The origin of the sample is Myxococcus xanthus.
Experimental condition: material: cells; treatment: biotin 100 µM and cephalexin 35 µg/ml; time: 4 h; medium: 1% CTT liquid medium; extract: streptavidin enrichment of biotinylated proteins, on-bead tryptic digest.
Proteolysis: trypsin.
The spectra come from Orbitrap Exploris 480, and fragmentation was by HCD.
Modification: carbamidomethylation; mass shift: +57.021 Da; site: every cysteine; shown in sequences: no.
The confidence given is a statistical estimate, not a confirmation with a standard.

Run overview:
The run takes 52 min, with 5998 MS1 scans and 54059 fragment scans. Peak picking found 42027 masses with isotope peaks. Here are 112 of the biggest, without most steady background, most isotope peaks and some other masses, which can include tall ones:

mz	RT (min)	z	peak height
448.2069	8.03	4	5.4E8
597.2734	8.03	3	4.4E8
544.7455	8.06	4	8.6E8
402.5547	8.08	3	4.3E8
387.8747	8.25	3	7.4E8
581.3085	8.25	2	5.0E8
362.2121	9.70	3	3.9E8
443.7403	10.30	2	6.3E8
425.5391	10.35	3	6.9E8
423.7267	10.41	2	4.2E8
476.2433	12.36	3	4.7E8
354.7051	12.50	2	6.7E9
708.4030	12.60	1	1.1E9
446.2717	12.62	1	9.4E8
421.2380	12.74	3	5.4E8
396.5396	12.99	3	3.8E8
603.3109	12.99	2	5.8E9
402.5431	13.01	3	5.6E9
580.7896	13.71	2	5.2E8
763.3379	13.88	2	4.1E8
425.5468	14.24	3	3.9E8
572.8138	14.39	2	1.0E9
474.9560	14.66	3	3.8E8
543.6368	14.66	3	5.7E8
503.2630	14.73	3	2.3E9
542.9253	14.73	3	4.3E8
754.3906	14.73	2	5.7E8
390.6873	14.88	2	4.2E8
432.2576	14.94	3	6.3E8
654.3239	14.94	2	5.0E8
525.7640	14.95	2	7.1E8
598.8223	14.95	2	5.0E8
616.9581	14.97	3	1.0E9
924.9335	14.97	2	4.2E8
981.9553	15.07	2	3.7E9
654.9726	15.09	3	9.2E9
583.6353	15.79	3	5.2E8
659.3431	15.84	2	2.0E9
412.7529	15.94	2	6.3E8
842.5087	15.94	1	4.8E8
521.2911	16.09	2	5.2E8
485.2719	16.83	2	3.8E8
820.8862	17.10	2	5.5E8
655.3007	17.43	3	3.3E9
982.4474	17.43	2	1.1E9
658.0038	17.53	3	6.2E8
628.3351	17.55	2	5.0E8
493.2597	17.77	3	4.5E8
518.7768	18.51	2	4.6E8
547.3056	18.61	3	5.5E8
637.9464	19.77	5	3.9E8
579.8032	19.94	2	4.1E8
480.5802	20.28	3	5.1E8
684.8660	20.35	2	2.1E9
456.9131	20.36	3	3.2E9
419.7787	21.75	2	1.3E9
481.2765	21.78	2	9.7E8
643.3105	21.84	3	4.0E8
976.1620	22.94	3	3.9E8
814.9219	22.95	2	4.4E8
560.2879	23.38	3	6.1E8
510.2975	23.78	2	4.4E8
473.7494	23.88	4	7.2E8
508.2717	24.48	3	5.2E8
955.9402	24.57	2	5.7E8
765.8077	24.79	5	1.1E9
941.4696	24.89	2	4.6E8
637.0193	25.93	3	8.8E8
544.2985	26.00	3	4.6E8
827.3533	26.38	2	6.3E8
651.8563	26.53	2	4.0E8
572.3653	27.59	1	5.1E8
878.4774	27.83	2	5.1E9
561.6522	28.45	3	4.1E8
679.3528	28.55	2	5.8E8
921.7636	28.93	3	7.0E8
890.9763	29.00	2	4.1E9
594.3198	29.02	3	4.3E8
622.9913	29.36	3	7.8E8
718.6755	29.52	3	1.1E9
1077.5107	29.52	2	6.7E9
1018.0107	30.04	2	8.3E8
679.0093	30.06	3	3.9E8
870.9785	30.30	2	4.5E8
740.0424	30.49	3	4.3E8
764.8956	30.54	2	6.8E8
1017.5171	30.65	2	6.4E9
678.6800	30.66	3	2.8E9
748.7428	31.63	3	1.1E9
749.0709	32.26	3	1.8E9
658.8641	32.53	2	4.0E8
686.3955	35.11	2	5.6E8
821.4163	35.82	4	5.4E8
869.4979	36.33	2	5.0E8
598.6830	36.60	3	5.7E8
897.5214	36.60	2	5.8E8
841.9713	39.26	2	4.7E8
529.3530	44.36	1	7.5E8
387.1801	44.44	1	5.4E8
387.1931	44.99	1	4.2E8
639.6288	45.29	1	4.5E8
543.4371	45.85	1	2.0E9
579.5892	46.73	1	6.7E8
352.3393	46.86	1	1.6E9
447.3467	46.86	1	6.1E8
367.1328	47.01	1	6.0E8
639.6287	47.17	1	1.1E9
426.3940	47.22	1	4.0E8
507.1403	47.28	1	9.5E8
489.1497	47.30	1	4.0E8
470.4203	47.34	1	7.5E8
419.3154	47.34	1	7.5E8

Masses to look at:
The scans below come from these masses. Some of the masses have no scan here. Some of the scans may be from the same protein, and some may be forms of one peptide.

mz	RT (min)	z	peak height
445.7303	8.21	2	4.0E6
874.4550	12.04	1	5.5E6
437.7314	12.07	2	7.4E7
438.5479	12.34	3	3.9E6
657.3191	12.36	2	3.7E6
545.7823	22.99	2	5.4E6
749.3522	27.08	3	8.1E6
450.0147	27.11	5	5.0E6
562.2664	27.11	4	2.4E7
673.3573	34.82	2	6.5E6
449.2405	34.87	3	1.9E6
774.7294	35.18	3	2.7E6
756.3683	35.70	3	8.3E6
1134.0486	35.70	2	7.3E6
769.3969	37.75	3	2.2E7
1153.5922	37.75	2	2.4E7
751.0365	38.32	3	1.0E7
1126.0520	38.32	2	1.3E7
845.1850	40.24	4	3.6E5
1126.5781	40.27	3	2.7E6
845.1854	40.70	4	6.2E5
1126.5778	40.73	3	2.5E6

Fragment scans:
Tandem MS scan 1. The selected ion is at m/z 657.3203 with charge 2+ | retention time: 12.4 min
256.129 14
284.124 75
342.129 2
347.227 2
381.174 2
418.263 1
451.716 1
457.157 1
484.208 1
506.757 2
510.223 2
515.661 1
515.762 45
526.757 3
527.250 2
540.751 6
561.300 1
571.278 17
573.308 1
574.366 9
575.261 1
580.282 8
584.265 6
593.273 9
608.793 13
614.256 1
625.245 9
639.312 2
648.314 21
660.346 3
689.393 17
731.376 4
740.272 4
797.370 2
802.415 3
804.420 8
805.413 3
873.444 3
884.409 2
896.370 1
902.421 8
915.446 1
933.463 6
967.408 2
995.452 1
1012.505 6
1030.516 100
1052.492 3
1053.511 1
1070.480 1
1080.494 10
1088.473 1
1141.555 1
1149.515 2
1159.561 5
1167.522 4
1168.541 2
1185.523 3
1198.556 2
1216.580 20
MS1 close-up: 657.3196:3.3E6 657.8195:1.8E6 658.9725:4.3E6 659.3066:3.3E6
Assigned peaks:
347.227 → y3
418.263 → y4
574.366 → y5
689.393 → y6
804.420 → y7
933.463 → y8
1030.516 → y9
515.762 → y9²⁺
1159.561 → y10
580.282 → y10²⁺
1216.580 → y11
608.793 → y11²⁺
284.124 → b3
381.174 → b4
510.223 → b5
625.245 → b6
740.272 → b7
896.370 → b8
967.408 → b9
484.208 → b9²⁺
1080.494 → b10
540.751 → b10²⁺
1167.522 → b11
584.265 → b11²⁺
915.446 → y8-H2O
1012.505 → y9-H2O
506.757 → y9-H2O²⁺
1141.555 → y10-H2O
571.278 → y10-H2O²⁺
1149.515 → b11-H2O
575.261 → b11-H2O²⁺
256.129 → a3
1052.492 → a10
648.314 → precursor-H2O²⁺
342.129 → PED internal
457.157 → PEDD internal
Sequence: PGEPEDDRALSK, probability 99%

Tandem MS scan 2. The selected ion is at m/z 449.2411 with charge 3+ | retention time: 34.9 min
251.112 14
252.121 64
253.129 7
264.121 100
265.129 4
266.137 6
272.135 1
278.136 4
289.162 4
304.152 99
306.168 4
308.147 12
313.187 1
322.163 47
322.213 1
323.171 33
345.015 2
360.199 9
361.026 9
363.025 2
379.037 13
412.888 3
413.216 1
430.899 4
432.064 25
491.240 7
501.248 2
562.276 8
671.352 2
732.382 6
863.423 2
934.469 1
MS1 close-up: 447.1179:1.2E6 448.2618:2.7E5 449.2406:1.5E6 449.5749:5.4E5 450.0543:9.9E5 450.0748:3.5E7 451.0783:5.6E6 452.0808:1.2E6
Assigned peaks:
289.162 → y3
360.199 → y4
491.240 → y5
562.276 → y6
732.382 → y8
863.423 → y9
671.352 → b8
272.135 → y3-NH3
Sequence: GIIGAAMGIAMAGGR, probability 90%

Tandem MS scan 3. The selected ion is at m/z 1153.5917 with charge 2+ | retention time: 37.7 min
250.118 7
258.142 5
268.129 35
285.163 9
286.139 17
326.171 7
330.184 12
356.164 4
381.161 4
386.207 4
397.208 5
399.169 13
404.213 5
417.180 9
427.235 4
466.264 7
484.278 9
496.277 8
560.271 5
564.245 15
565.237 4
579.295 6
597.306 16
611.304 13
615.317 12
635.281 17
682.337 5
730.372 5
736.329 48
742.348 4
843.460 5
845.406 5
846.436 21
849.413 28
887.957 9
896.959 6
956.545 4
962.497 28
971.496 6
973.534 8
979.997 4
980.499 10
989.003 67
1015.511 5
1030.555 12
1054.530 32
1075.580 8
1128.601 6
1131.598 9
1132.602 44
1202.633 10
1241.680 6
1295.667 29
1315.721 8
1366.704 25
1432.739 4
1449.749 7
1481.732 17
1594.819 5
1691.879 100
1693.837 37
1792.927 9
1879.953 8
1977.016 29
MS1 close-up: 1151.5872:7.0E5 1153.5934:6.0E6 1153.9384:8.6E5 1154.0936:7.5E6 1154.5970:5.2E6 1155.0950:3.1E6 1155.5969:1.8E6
Assigned peaks:
404.213 → y3
564.245 → y4
635.281 → y5
736.329 → y6
849.413 → y7
962.497 → y8
1075.580 → y9
1132.602 → y10
1295.667 → y11
1366.704 → y12
1481.732 → y13
1594.819 → y14
1691.879 → y15
846.436 → y15²⁺
1792.927 → y16
896.959 → y16²⁺
1879.953 → y17
1977.016 → y18
989.003 → y18²⁺
1054.530 → y19²⁺
330.184 → b3
427.235 → b4
615.317 → b6
258.142 → y2-H2O
386.207 → y3-H2O
887.957 → y16-H2O²⁺
979.997 → y18-H2O²⁺
980.499 → y18-NH3²⁺
597.306 → b6-H2O
268.129 → PST-H2O internal
286.139 → PST internal
326.171 → PLD internal
397.208 → PLDA internal
417.180 → MPST internal
496.277 → PSTPL internal
560.271 → PLDAY internal
611.304 → PSTPLD internal
Sequence: VVMPSTPLDAYGLLITACQEK, probability 99%
Likely interfering peptide: QPGVELVAGEVEQLPEDGPVVIATGPLTSDALTR, 3+, precursor 1153.27. Ions: y9 973.534, y10 1030.555, y11 1131.598, y12 1202.633, y13 1315.721, b14 1449.749

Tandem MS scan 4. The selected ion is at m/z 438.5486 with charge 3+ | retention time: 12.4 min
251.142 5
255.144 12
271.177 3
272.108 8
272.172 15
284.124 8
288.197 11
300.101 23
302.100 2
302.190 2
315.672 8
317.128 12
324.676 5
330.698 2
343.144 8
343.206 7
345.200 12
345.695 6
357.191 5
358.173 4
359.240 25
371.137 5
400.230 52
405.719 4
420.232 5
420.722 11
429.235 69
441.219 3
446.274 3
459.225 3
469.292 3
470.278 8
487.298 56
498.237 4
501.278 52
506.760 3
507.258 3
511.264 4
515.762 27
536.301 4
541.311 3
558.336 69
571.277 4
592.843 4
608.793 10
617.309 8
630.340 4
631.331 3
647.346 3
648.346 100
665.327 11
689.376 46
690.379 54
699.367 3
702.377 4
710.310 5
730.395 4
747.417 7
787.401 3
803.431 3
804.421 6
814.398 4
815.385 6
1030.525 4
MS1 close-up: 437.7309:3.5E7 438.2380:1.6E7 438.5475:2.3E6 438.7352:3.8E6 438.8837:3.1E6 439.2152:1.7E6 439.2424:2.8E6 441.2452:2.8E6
Assigned peaks:
345.200 → y6²⁺
804.421 → y7
1030.525 → y9
515.762 → y9²⁺
608.793 → y11²⁺
284.124 → b3
787.401 → y7-NH3
506.760 → y9-H2O²⁺
571.277 → y10-H2O²⁺
507.258 → y9-H2O²⁺ 13C
Sequence: PGEPEDDRALSK, probability 40% or anything else, probability 60%

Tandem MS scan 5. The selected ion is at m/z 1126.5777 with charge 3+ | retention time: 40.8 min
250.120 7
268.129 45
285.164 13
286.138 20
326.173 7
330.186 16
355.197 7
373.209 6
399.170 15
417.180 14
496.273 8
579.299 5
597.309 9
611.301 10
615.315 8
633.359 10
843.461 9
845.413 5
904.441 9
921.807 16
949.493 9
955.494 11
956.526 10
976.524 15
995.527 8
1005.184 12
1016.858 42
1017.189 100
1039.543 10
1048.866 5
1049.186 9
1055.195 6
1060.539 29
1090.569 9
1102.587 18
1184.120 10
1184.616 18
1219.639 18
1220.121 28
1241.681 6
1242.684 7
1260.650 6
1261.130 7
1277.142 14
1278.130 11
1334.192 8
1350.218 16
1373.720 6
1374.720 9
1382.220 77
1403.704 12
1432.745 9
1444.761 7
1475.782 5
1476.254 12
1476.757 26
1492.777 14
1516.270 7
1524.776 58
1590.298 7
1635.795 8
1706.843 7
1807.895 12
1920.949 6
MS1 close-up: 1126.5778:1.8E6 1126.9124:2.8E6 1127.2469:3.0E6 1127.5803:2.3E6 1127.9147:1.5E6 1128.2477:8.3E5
Compared with scan 3, the neutral mass is about 1071.54 Da heavier. Recurring here: scan 3's b3 and b6. Moved by the same mass: that scan's y3 to 1475.782 (y12 here), y4 to 1635.795 (y13 here), y5 to 1706.843 (y14 here), y6 to 1807.895 (y15 here), y7 to 1920.949 (y16 here).
Assigned peaks:
373.209 → y3
633.359 → y5
976.524 → y8
1090.569 → y9
1475.782 → y12
1635.795 → y13
1706.843 → y14
1807.895 → y15
904.441 → y15²⁺
1920.949 → y16
1102.587 → y19²⁺
1184.120 → y20²⁺
1219.639 → y21²⁺
1277.142 → y22²⁺
1382.220 → y24²⁺
1432.745 → y25²⁺
1476.254 → y26²⁺
1524.776 → y27²⁺
1016.858 → y27³⁺
1590.298 → y28²⁺
1060.539 → y28³⁺
330.186 → b3
615.315 → b6
355.197 → y3-H2O
845.413 → y14-NH3²⁺
1350.218 → y24-CH4SO²⁺
1373.720 → y24-NH3²⁺
1492.777 → y27-CH4SO²⁺
1516.270 → y27-NH3²⁺
597.309 → b6-H2O
326.173 → PLD internal
417.180 → MPST internal
1017.189 → y27³⁺ 13C
1184.616 → y20²⁺ 13C
1476.757 → y26²⁺ 13C
Sequence: VVMPSTPLDAYGLLITACQEKNPVM[+15.9949]FLEPK, probability 99%

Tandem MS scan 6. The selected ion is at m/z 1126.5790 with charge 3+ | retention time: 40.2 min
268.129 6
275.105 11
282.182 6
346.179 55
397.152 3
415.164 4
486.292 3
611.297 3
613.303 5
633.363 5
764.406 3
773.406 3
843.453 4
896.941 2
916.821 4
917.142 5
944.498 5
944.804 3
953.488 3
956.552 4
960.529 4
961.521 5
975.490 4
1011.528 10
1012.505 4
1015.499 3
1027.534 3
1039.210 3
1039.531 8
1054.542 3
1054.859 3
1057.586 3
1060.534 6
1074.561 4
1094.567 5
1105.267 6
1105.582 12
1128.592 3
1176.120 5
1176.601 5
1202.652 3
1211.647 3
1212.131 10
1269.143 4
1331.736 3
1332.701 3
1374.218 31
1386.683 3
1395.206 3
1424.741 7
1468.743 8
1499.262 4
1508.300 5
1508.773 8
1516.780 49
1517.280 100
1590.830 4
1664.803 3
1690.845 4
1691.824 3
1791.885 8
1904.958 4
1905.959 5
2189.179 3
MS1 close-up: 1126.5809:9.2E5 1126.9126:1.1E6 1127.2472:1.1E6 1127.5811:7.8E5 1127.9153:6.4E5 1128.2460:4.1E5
Assigned peaks:
486.292 → y4
633.363 → y5
764.406 → y6
960.529 → y8
1074.561 → y9
1202.652 → y10
1690.845 → y14
1791.885 → y15
1904.958 → y16
1094.567 → y19²⁺
1176.120 → y20²⁺
1211.647 → y21²⁺
1269.143 → y22²⁺
1374.218 → y24²⁺
1424.741 → y25²⁺
1516.780 → y27²⁺
1011.528 → y27³⁺
1060.534 → y28³⁺
346.179 → b3
282.182 → b3-CH4SO
613.303 → b6-H2O
1517.280 → y27²⁺ 13C
1905.959 → y16 13C
Sequence: VVM[+15.9949]PSTPLDAYGLLITACQEKNPVMFLEPK, probability 99%

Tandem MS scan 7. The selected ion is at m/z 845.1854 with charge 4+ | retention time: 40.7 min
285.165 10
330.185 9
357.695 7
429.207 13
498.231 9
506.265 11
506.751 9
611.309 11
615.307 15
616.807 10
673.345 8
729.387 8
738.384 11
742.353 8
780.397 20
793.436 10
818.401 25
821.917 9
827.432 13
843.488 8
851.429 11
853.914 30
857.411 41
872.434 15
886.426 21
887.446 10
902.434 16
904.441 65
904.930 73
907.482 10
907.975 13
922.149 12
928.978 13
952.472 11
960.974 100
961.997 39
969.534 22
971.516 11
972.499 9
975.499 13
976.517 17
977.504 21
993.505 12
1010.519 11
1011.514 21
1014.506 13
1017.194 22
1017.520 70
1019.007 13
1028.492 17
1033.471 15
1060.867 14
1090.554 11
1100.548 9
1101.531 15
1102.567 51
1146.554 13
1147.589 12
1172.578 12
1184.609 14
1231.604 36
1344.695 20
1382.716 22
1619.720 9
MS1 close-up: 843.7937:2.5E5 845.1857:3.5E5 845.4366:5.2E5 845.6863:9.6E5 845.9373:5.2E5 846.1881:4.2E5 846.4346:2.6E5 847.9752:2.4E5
The same neutral mass as scan 5, in a different charge state and at about the same time. Recurring here: scan 5's b3, b6, y8, y9, y15²⁺ and y19²⁺.
Assigned peaks:
780.397 → y6
976.517 → y8
1090.554 → y9
738.384 → y12²⁺
818.401 → y13²⁺
853.914 → y14²⁺
904.441 → y15²⁺
960.974 → y16²⁺
1017.520 → y17²⁺
1102.567 → y19²⁺
330.185 → b3
615.307 → b6
1011.514 → b10
1231.604 → b12
1344.695 → b13
729.387 → y12-H2O²⁺
821.917 → y14-CH4SO²⁺
872.434 → y15-CH4SO²⁺
928.978 → y16-CH4SO²⁺
952.472 → y16-NH3²⁺
993.505 → b10-H2O
Sequence: VVMPSTPLDAYGLLITACQEKNPVM[+15.9949]FLEPK, probability 90%

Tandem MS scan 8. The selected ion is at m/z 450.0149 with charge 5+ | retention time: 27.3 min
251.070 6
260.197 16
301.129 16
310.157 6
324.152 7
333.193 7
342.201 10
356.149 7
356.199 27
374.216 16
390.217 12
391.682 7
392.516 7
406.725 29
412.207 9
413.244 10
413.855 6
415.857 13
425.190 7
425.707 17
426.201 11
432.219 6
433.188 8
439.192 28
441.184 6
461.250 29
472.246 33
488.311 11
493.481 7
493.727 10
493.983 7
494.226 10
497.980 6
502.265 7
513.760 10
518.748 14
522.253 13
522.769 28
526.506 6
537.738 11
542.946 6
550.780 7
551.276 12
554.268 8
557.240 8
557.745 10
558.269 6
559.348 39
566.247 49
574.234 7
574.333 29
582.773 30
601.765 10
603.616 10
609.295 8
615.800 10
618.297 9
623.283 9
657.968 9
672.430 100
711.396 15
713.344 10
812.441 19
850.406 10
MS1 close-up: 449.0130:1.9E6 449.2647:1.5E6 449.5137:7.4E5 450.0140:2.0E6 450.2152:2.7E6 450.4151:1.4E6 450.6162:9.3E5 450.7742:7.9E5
Assigned peaks:
333.193 → y2
390.217 → y3
461.250 → y4
574.333 → y5
711.396 → y6
356.199 → y6²⁺
812.441 → y7
406.725 → y7²⁺
472.246 → y8²⁺
522.769 → y9²⁺
615.800 → y11²⁺
609.295 → y16³⁺
558.269 → b5
391.682 → b7²⁺
566.247 → b10²⁺
601.765 → b11²⁺
513.760 → y9-H2O²⁺
557.240 → b10-H2O²⁺
557.745 → b10-H2O²⁺ 13C
Sequence: GSIYHSHSFDATMTHIAGWK, probability 99%

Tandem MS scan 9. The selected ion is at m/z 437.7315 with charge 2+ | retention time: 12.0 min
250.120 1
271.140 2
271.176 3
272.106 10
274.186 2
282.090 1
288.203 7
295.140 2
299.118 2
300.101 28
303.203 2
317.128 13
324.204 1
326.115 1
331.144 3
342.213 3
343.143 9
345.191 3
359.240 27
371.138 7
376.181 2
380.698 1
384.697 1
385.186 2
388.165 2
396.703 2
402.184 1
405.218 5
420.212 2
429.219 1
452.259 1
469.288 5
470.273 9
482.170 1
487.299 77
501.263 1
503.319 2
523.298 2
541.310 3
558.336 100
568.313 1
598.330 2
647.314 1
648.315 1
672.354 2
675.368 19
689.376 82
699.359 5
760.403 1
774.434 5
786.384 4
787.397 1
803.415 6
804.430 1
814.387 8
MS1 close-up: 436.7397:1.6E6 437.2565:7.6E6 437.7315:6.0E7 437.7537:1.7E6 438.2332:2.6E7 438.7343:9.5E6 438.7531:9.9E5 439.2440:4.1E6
Assigned peaks:
288.203 → y2
359.240 → y3
487.299 → y4
558.336 → y5
689.376 → y6
345.191 → y6²⁺
803.415 → y7
317.128 → b3
388.165 → b4
271.176 → y2-NH3
342.213 → y3-NH3
469.288 → y4-H2O
470.273 → y4-NH3
541.310 → y5-NH3
672.354 → y6-NH3
299.118 → b3-H2O
300.101 → b3-NH3
371.138 → b4-NH3
429.219 → precursor-NH3²⁺
271.140 → AQA internal
331.144 → MAQ internal
Sequence: ANMAQAIR, probability 99%
Likely interfering peptide: VVGDTVGVK, 2+, precursor 437.26. Ions: y3 303.203, y5 503.319, y7 675.368, y8 774.434

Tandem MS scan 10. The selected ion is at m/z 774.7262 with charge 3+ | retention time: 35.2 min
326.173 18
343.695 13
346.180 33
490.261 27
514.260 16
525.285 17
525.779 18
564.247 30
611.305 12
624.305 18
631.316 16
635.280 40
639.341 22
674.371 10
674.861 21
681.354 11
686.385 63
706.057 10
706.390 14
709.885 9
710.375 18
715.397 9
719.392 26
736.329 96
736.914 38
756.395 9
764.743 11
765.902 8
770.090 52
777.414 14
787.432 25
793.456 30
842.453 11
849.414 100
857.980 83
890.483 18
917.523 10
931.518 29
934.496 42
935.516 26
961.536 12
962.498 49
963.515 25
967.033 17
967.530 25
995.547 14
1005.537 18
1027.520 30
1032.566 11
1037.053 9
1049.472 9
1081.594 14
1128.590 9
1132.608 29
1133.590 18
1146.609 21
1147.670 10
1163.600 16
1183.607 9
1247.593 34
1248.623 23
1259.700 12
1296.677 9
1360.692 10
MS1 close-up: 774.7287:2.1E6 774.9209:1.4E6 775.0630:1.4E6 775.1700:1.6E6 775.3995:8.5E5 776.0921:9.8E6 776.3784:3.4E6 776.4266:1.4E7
Relative to scan 3, the neutral mass is about 15.99 Da heavier. Shared peaks include that scan's y4, y5, y6, y7, y8 and y10. Shifted by that mass: scan 3's b3 to 346.180, b6 to 631.316.
Assigned peaks:
564.247 → y4
635.280 → y5
736.329 → y6
849.414 → y7
962.498 → y8
1132.608 → y10
346.180 → b3
631.316 → b6
1027.520 → b10
1247.593 → b12
1360.692 → b13
639.341 → y11-H2O²⁺
674.861 → y12-H2O²⁺
963.515 → b10-CH4SO
1183.607 → b12-CH4SO
1296.677 → b13-CH4SO
326.173 → PLD internal
611.305 → PSTPLD internal
Sequence: VVM[+15.9949]PSTPLDAYGLLITACQEK, probability 99%

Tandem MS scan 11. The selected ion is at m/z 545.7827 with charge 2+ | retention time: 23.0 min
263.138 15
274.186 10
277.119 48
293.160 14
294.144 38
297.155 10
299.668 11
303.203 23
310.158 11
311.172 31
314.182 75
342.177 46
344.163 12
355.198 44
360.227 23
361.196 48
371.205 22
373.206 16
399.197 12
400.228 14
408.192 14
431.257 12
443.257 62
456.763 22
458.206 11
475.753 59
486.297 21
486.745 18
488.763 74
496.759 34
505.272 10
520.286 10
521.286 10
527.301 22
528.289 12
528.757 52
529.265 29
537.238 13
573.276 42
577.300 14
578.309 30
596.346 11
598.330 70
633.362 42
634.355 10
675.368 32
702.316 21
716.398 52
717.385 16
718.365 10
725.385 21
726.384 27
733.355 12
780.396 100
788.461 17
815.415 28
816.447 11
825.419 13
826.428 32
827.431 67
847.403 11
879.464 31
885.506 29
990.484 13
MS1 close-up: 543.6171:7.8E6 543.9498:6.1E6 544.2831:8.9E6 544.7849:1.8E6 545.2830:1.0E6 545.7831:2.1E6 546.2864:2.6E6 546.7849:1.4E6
Assigned peaks:
373.206 → y3
486.297 → y4
633.362 → y5
780.396 → y6
879.464 → y7
488.763 → y8²⁺
311.172 → b3
458.206 → b4
718.365 → b6
847.403 → b7
355.198 → y3-H2O
716.398 → y6-CH4SO
456.763 → y8-CH4SO²⁺
293.160 → b3-H2O
294.144 → b3-NH3
344.163 → PVM[+15.9949] internal
537.238 → M[+15.9949]FLE internal
Sequence: NPVM[+15.9949]FLEPK, probability 99%

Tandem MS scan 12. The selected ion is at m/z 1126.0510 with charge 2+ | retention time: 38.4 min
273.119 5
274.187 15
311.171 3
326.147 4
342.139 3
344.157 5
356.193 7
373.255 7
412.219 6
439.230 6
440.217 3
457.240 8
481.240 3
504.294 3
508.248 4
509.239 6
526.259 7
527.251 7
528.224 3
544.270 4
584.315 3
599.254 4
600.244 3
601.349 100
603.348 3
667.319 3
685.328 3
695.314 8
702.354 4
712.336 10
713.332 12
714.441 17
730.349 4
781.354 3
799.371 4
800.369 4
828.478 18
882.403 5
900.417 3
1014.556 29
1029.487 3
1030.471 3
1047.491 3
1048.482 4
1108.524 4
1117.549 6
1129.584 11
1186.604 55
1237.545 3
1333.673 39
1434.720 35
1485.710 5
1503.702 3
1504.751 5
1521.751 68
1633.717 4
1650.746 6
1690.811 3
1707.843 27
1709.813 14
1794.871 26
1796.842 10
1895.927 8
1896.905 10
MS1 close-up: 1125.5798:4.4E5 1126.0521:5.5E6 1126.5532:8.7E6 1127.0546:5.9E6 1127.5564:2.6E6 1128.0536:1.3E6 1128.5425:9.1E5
Assigned peaks:
274.187 → y2
373.255 → y3
504.294 → y4
601.349 → y5
714.441 → y6
828.478 → y7
1014.556 → y8
1129.584 → y9
1186.604 → y10
1333.673 → y11
1434.720 → y12
1521.751 → y13
1707.843 → y14
1794.871 → y15
1895.927 → y16
356.193 → b4
457.240 → b5
544.270 → b6
730.349 → b7
1237.545 → b12
1650.746 → b15
584.315 → y5-NH3
1690.811 → y14-NH3
439.230 → b5-H2O
440.217 → b5-NH3
526.259 → b6-H2O
527.251 → b6-NH3
712.336 → b7-H2O
713.332 → b7-NH3
799.371 → b8-H2O
900.417 → b9-H2O
1047.491 → b10-H2O
1048.482 → b10-NH3
1633.717 → b15-NH3
702.354 → a7
1117.549 → precursor-NH3²⁺
273.119 → GNT internal
344.157 → AGNT internal
800.369 → b8-H2O 13C
Sequence: LAGNTSWSTFGDWNLPMVVR, probability 99%

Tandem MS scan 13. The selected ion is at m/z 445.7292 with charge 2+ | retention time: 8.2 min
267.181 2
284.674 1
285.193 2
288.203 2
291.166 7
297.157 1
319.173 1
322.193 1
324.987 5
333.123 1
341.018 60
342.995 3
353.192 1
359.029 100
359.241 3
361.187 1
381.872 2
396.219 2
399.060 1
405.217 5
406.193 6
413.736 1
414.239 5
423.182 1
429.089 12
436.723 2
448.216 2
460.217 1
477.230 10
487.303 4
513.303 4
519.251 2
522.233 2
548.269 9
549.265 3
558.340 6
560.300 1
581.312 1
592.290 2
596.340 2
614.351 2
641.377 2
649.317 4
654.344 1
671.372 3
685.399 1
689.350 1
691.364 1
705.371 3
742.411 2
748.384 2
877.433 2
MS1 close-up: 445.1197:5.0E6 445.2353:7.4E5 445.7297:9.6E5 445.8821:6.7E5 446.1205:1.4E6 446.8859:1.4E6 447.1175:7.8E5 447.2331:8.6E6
Compared with scan 9, this peptide measures about 16.00 Da heavier. Shared peaks include scan 9's y2, y3, y4 and y5. Moved by the same mass, divided by the ion's charge: scan 9's b3 to 333.123, y6 to 705.371, y6²⁺ to 353.192.
Assigned peaks:
288.203 → y2
359.241 → y3
487.303 → y4
558.340 → y5
705.371 → y6
353.192 → y6²⁺
333.123 → b3
641.377 → y6-CH4SO
436.723 → precursor-H2O²⁺
Sequence: ANM[+15.9949]AQAIR, probability 90%

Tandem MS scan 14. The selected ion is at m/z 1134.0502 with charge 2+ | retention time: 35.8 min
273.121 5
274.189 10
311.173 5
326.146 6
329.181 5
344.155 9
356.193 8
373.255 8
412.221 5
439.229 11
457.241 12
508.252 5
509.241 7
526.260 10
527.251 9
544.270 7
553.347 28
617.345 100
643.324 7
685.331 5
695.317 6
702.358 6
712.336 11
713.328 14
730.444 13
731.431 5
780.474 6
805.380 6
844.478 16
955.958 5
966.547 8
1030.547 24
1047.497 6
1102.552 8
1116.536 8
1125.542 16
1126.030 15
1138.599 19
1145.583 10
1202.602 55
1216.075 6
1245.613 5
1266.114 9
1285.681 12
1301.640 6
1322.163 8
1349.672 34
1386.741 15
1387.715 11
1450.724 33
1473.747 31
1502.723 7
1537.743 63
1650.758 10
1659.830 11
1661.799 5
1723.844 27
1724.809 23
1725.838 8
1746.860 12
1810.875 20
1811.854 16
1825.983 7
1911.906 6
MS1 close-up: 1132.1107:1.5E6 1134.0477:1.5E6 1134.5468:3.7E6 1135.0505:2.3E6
Compared with scan 12, the neutral mass is about 16.00 Da heavier. Recurring here: scan 12's b4, b5, b6, b15, y2 and y3. Moved by the same mass: that scan's y5 to 617.345, y7 to 844.478, y8 to 1030.547, y9 to 1145.583, y10 to 1202.602.
Assigned peaks:
274.189 → y2
373.255 → y3
617.345 → y5
844.478 → y7
1030.547 → y8
1145.583 → y9
1202.602 → y10
1349.672 → y11
1450.724 → y12
1537.743 → y13
1723.844 → y14
1810.875 → y15
1911.906 → y16
356.193 → b4
457.241 → b5
544.270 → b6
1650.758 → b15
553.347 → y5-CH4SO
780.474 → y7-CH4SO
966.547 → y8-CH4SO
1138.599 → y10-CH4SO
1473.747 → y13-CH4SO
1659.830 → y14-CH4SO
1746.860 → y15-CH4SO
439.229 → b5-H2O
526.260 → b6-H2O
527.251 → b6-NH3
712.336 → b7-H2O
713.328 → b7-NH3
1047.497 → b10-H2O
1125.542 → precursor-NH3²⁺
273.121 → GNT internal
344.155 → AGNT internal
Sequence: LAGNTSWSTFGDWNLPM[+15.9949]VVR, probability 99%

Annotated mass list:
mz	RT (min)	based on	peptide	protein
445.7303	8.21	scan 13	ANM[+15.9949]AQAIR	Branched-chain keto acid dehydrogenase E1 beta subunit (Q50851)
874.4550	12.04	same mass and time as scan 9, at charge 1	ANMAQAIR	Branched-chain keto acid dehydrogenase E1 beta subunit (Q50851)
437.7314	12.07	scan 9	ANMAQAIR	Branched-chain keto acid dehydrogenase E1 beta subunit (Q50851)
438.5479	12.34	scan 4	PGEPEDDRALSK (only a guess)	Branched-chain keto acid dehydrogenase E1 beta subunit (Q50851), if the peptide is right
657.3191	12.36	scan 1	PGEPEDDRALSK	Branched-chain keto acid dehydrogenase E1 beta subunit (Q50851)
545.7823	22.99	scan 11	NPVM[+15.9949]FLEPK	Branched-chain keto acid dehydrogenase E1 beta subunit (Q50851)
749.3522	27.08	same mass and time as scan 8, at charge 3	GSIYHSHSFDATMTHIAGWK	Branched-chain keto acid dehydrogenase E1 beta subunit (Q50851)
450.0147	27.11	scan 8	GSIYHSHSFDATMTHIAGWK	Branched-chain keto acid dehydrogenase E1 beta subunit (Q50851)
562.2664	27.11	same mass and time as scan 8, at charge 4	GSIYHSHSFDATMTHIAGWK	Branched-chain keto acid dehydrogenase E1 beta subunit (Q50851)
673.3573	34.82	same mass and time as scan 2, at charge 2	GIIGAAMGIAMAGGR	Branched-chain keto acid dehydrogenase E1 beta subunit (Q50851)
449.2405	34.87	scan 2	GIIGAAMGIAMAGGR	Branched-chain keto acid dehydrogenase E1 beta subunit (Q50851)
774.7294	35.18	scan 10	VVM[+15.9949]PSTPLDAYGLLITACQEK	Branched-chain keto acid dehydrogenase E1 beta subunit (Q50851)
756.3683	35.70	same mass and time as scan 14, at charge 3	LAGNTSWSTFGDWNLPM[+15.9949]VVR	Branched-chain keto acid dehydrogenase E1 beta subunit (Q50851)
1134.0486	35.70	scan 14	LAGNTSWSTFGDWNLPM[+15.9949]VVR	Branched-chain keto acid dehydrogenase E1 beta subunit (Q50851)
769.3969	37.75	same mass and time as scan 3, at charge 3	VVMPSTPLDAYGLLITACQEK	Branched-chain keto acid dehydrogenase E1 beta subunit (Q50851)
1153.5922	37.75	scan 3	VVMPSTPLDAYGLLITACQEK	Branched-chain keto acid dehydrogenase E1 beta subunit (Q50851)
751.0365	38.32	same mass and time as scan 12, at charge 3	LAGNTSWSTFGDWNLPMVVR	Branched-chain keto acid dehydrogenase E1 beta subunit (Q50851)
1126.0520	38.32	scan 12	LAGNTSWSTFGDWNLPMVVR	Branched-chain keto acid dehydrogenase E1 beta subunit (Q50851)
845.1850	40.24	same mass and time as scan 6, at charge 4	VVM[+15.9949]PSTPLDAYGLLITACQEKNPVMFLEPK	Branched-chain keto acid dehydrogenase E1 beta subunit (Q50851)
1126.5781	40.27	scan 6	VVM[+15.9949]PSTPLDAYGLLITACQEKNPVMFLEPK	Branched-chain keto acid dehydrogenase E1 beta subunit (Q50851)
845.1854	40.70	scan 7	VVMPSTPLDAYGLLITACQEKNPVM[+15.9949]FLEPK	Branched-chain keto acid dehydrogenase E1 beta subunit (Q50851)
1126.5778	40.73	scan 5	VVMPSTPLDAYGLLITACQEKNPVM[+15.9949]FLEPK	Branched-chain keto acid dehydrogenase E1 beta subunit (Q50851)

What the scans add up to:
- Scans 1, 2, 3, 5, 6, 7, 8, 9, 10, 11, 12, 13 and 14: 8 peptides of Branched-chain keto acid dehydrogenase E1 beta subunit (Q50851). These scans cover residues 2-9, 55-69, 89-108, 117-166 and 178-189 of its 352 residues. Scan 4 may belong here too.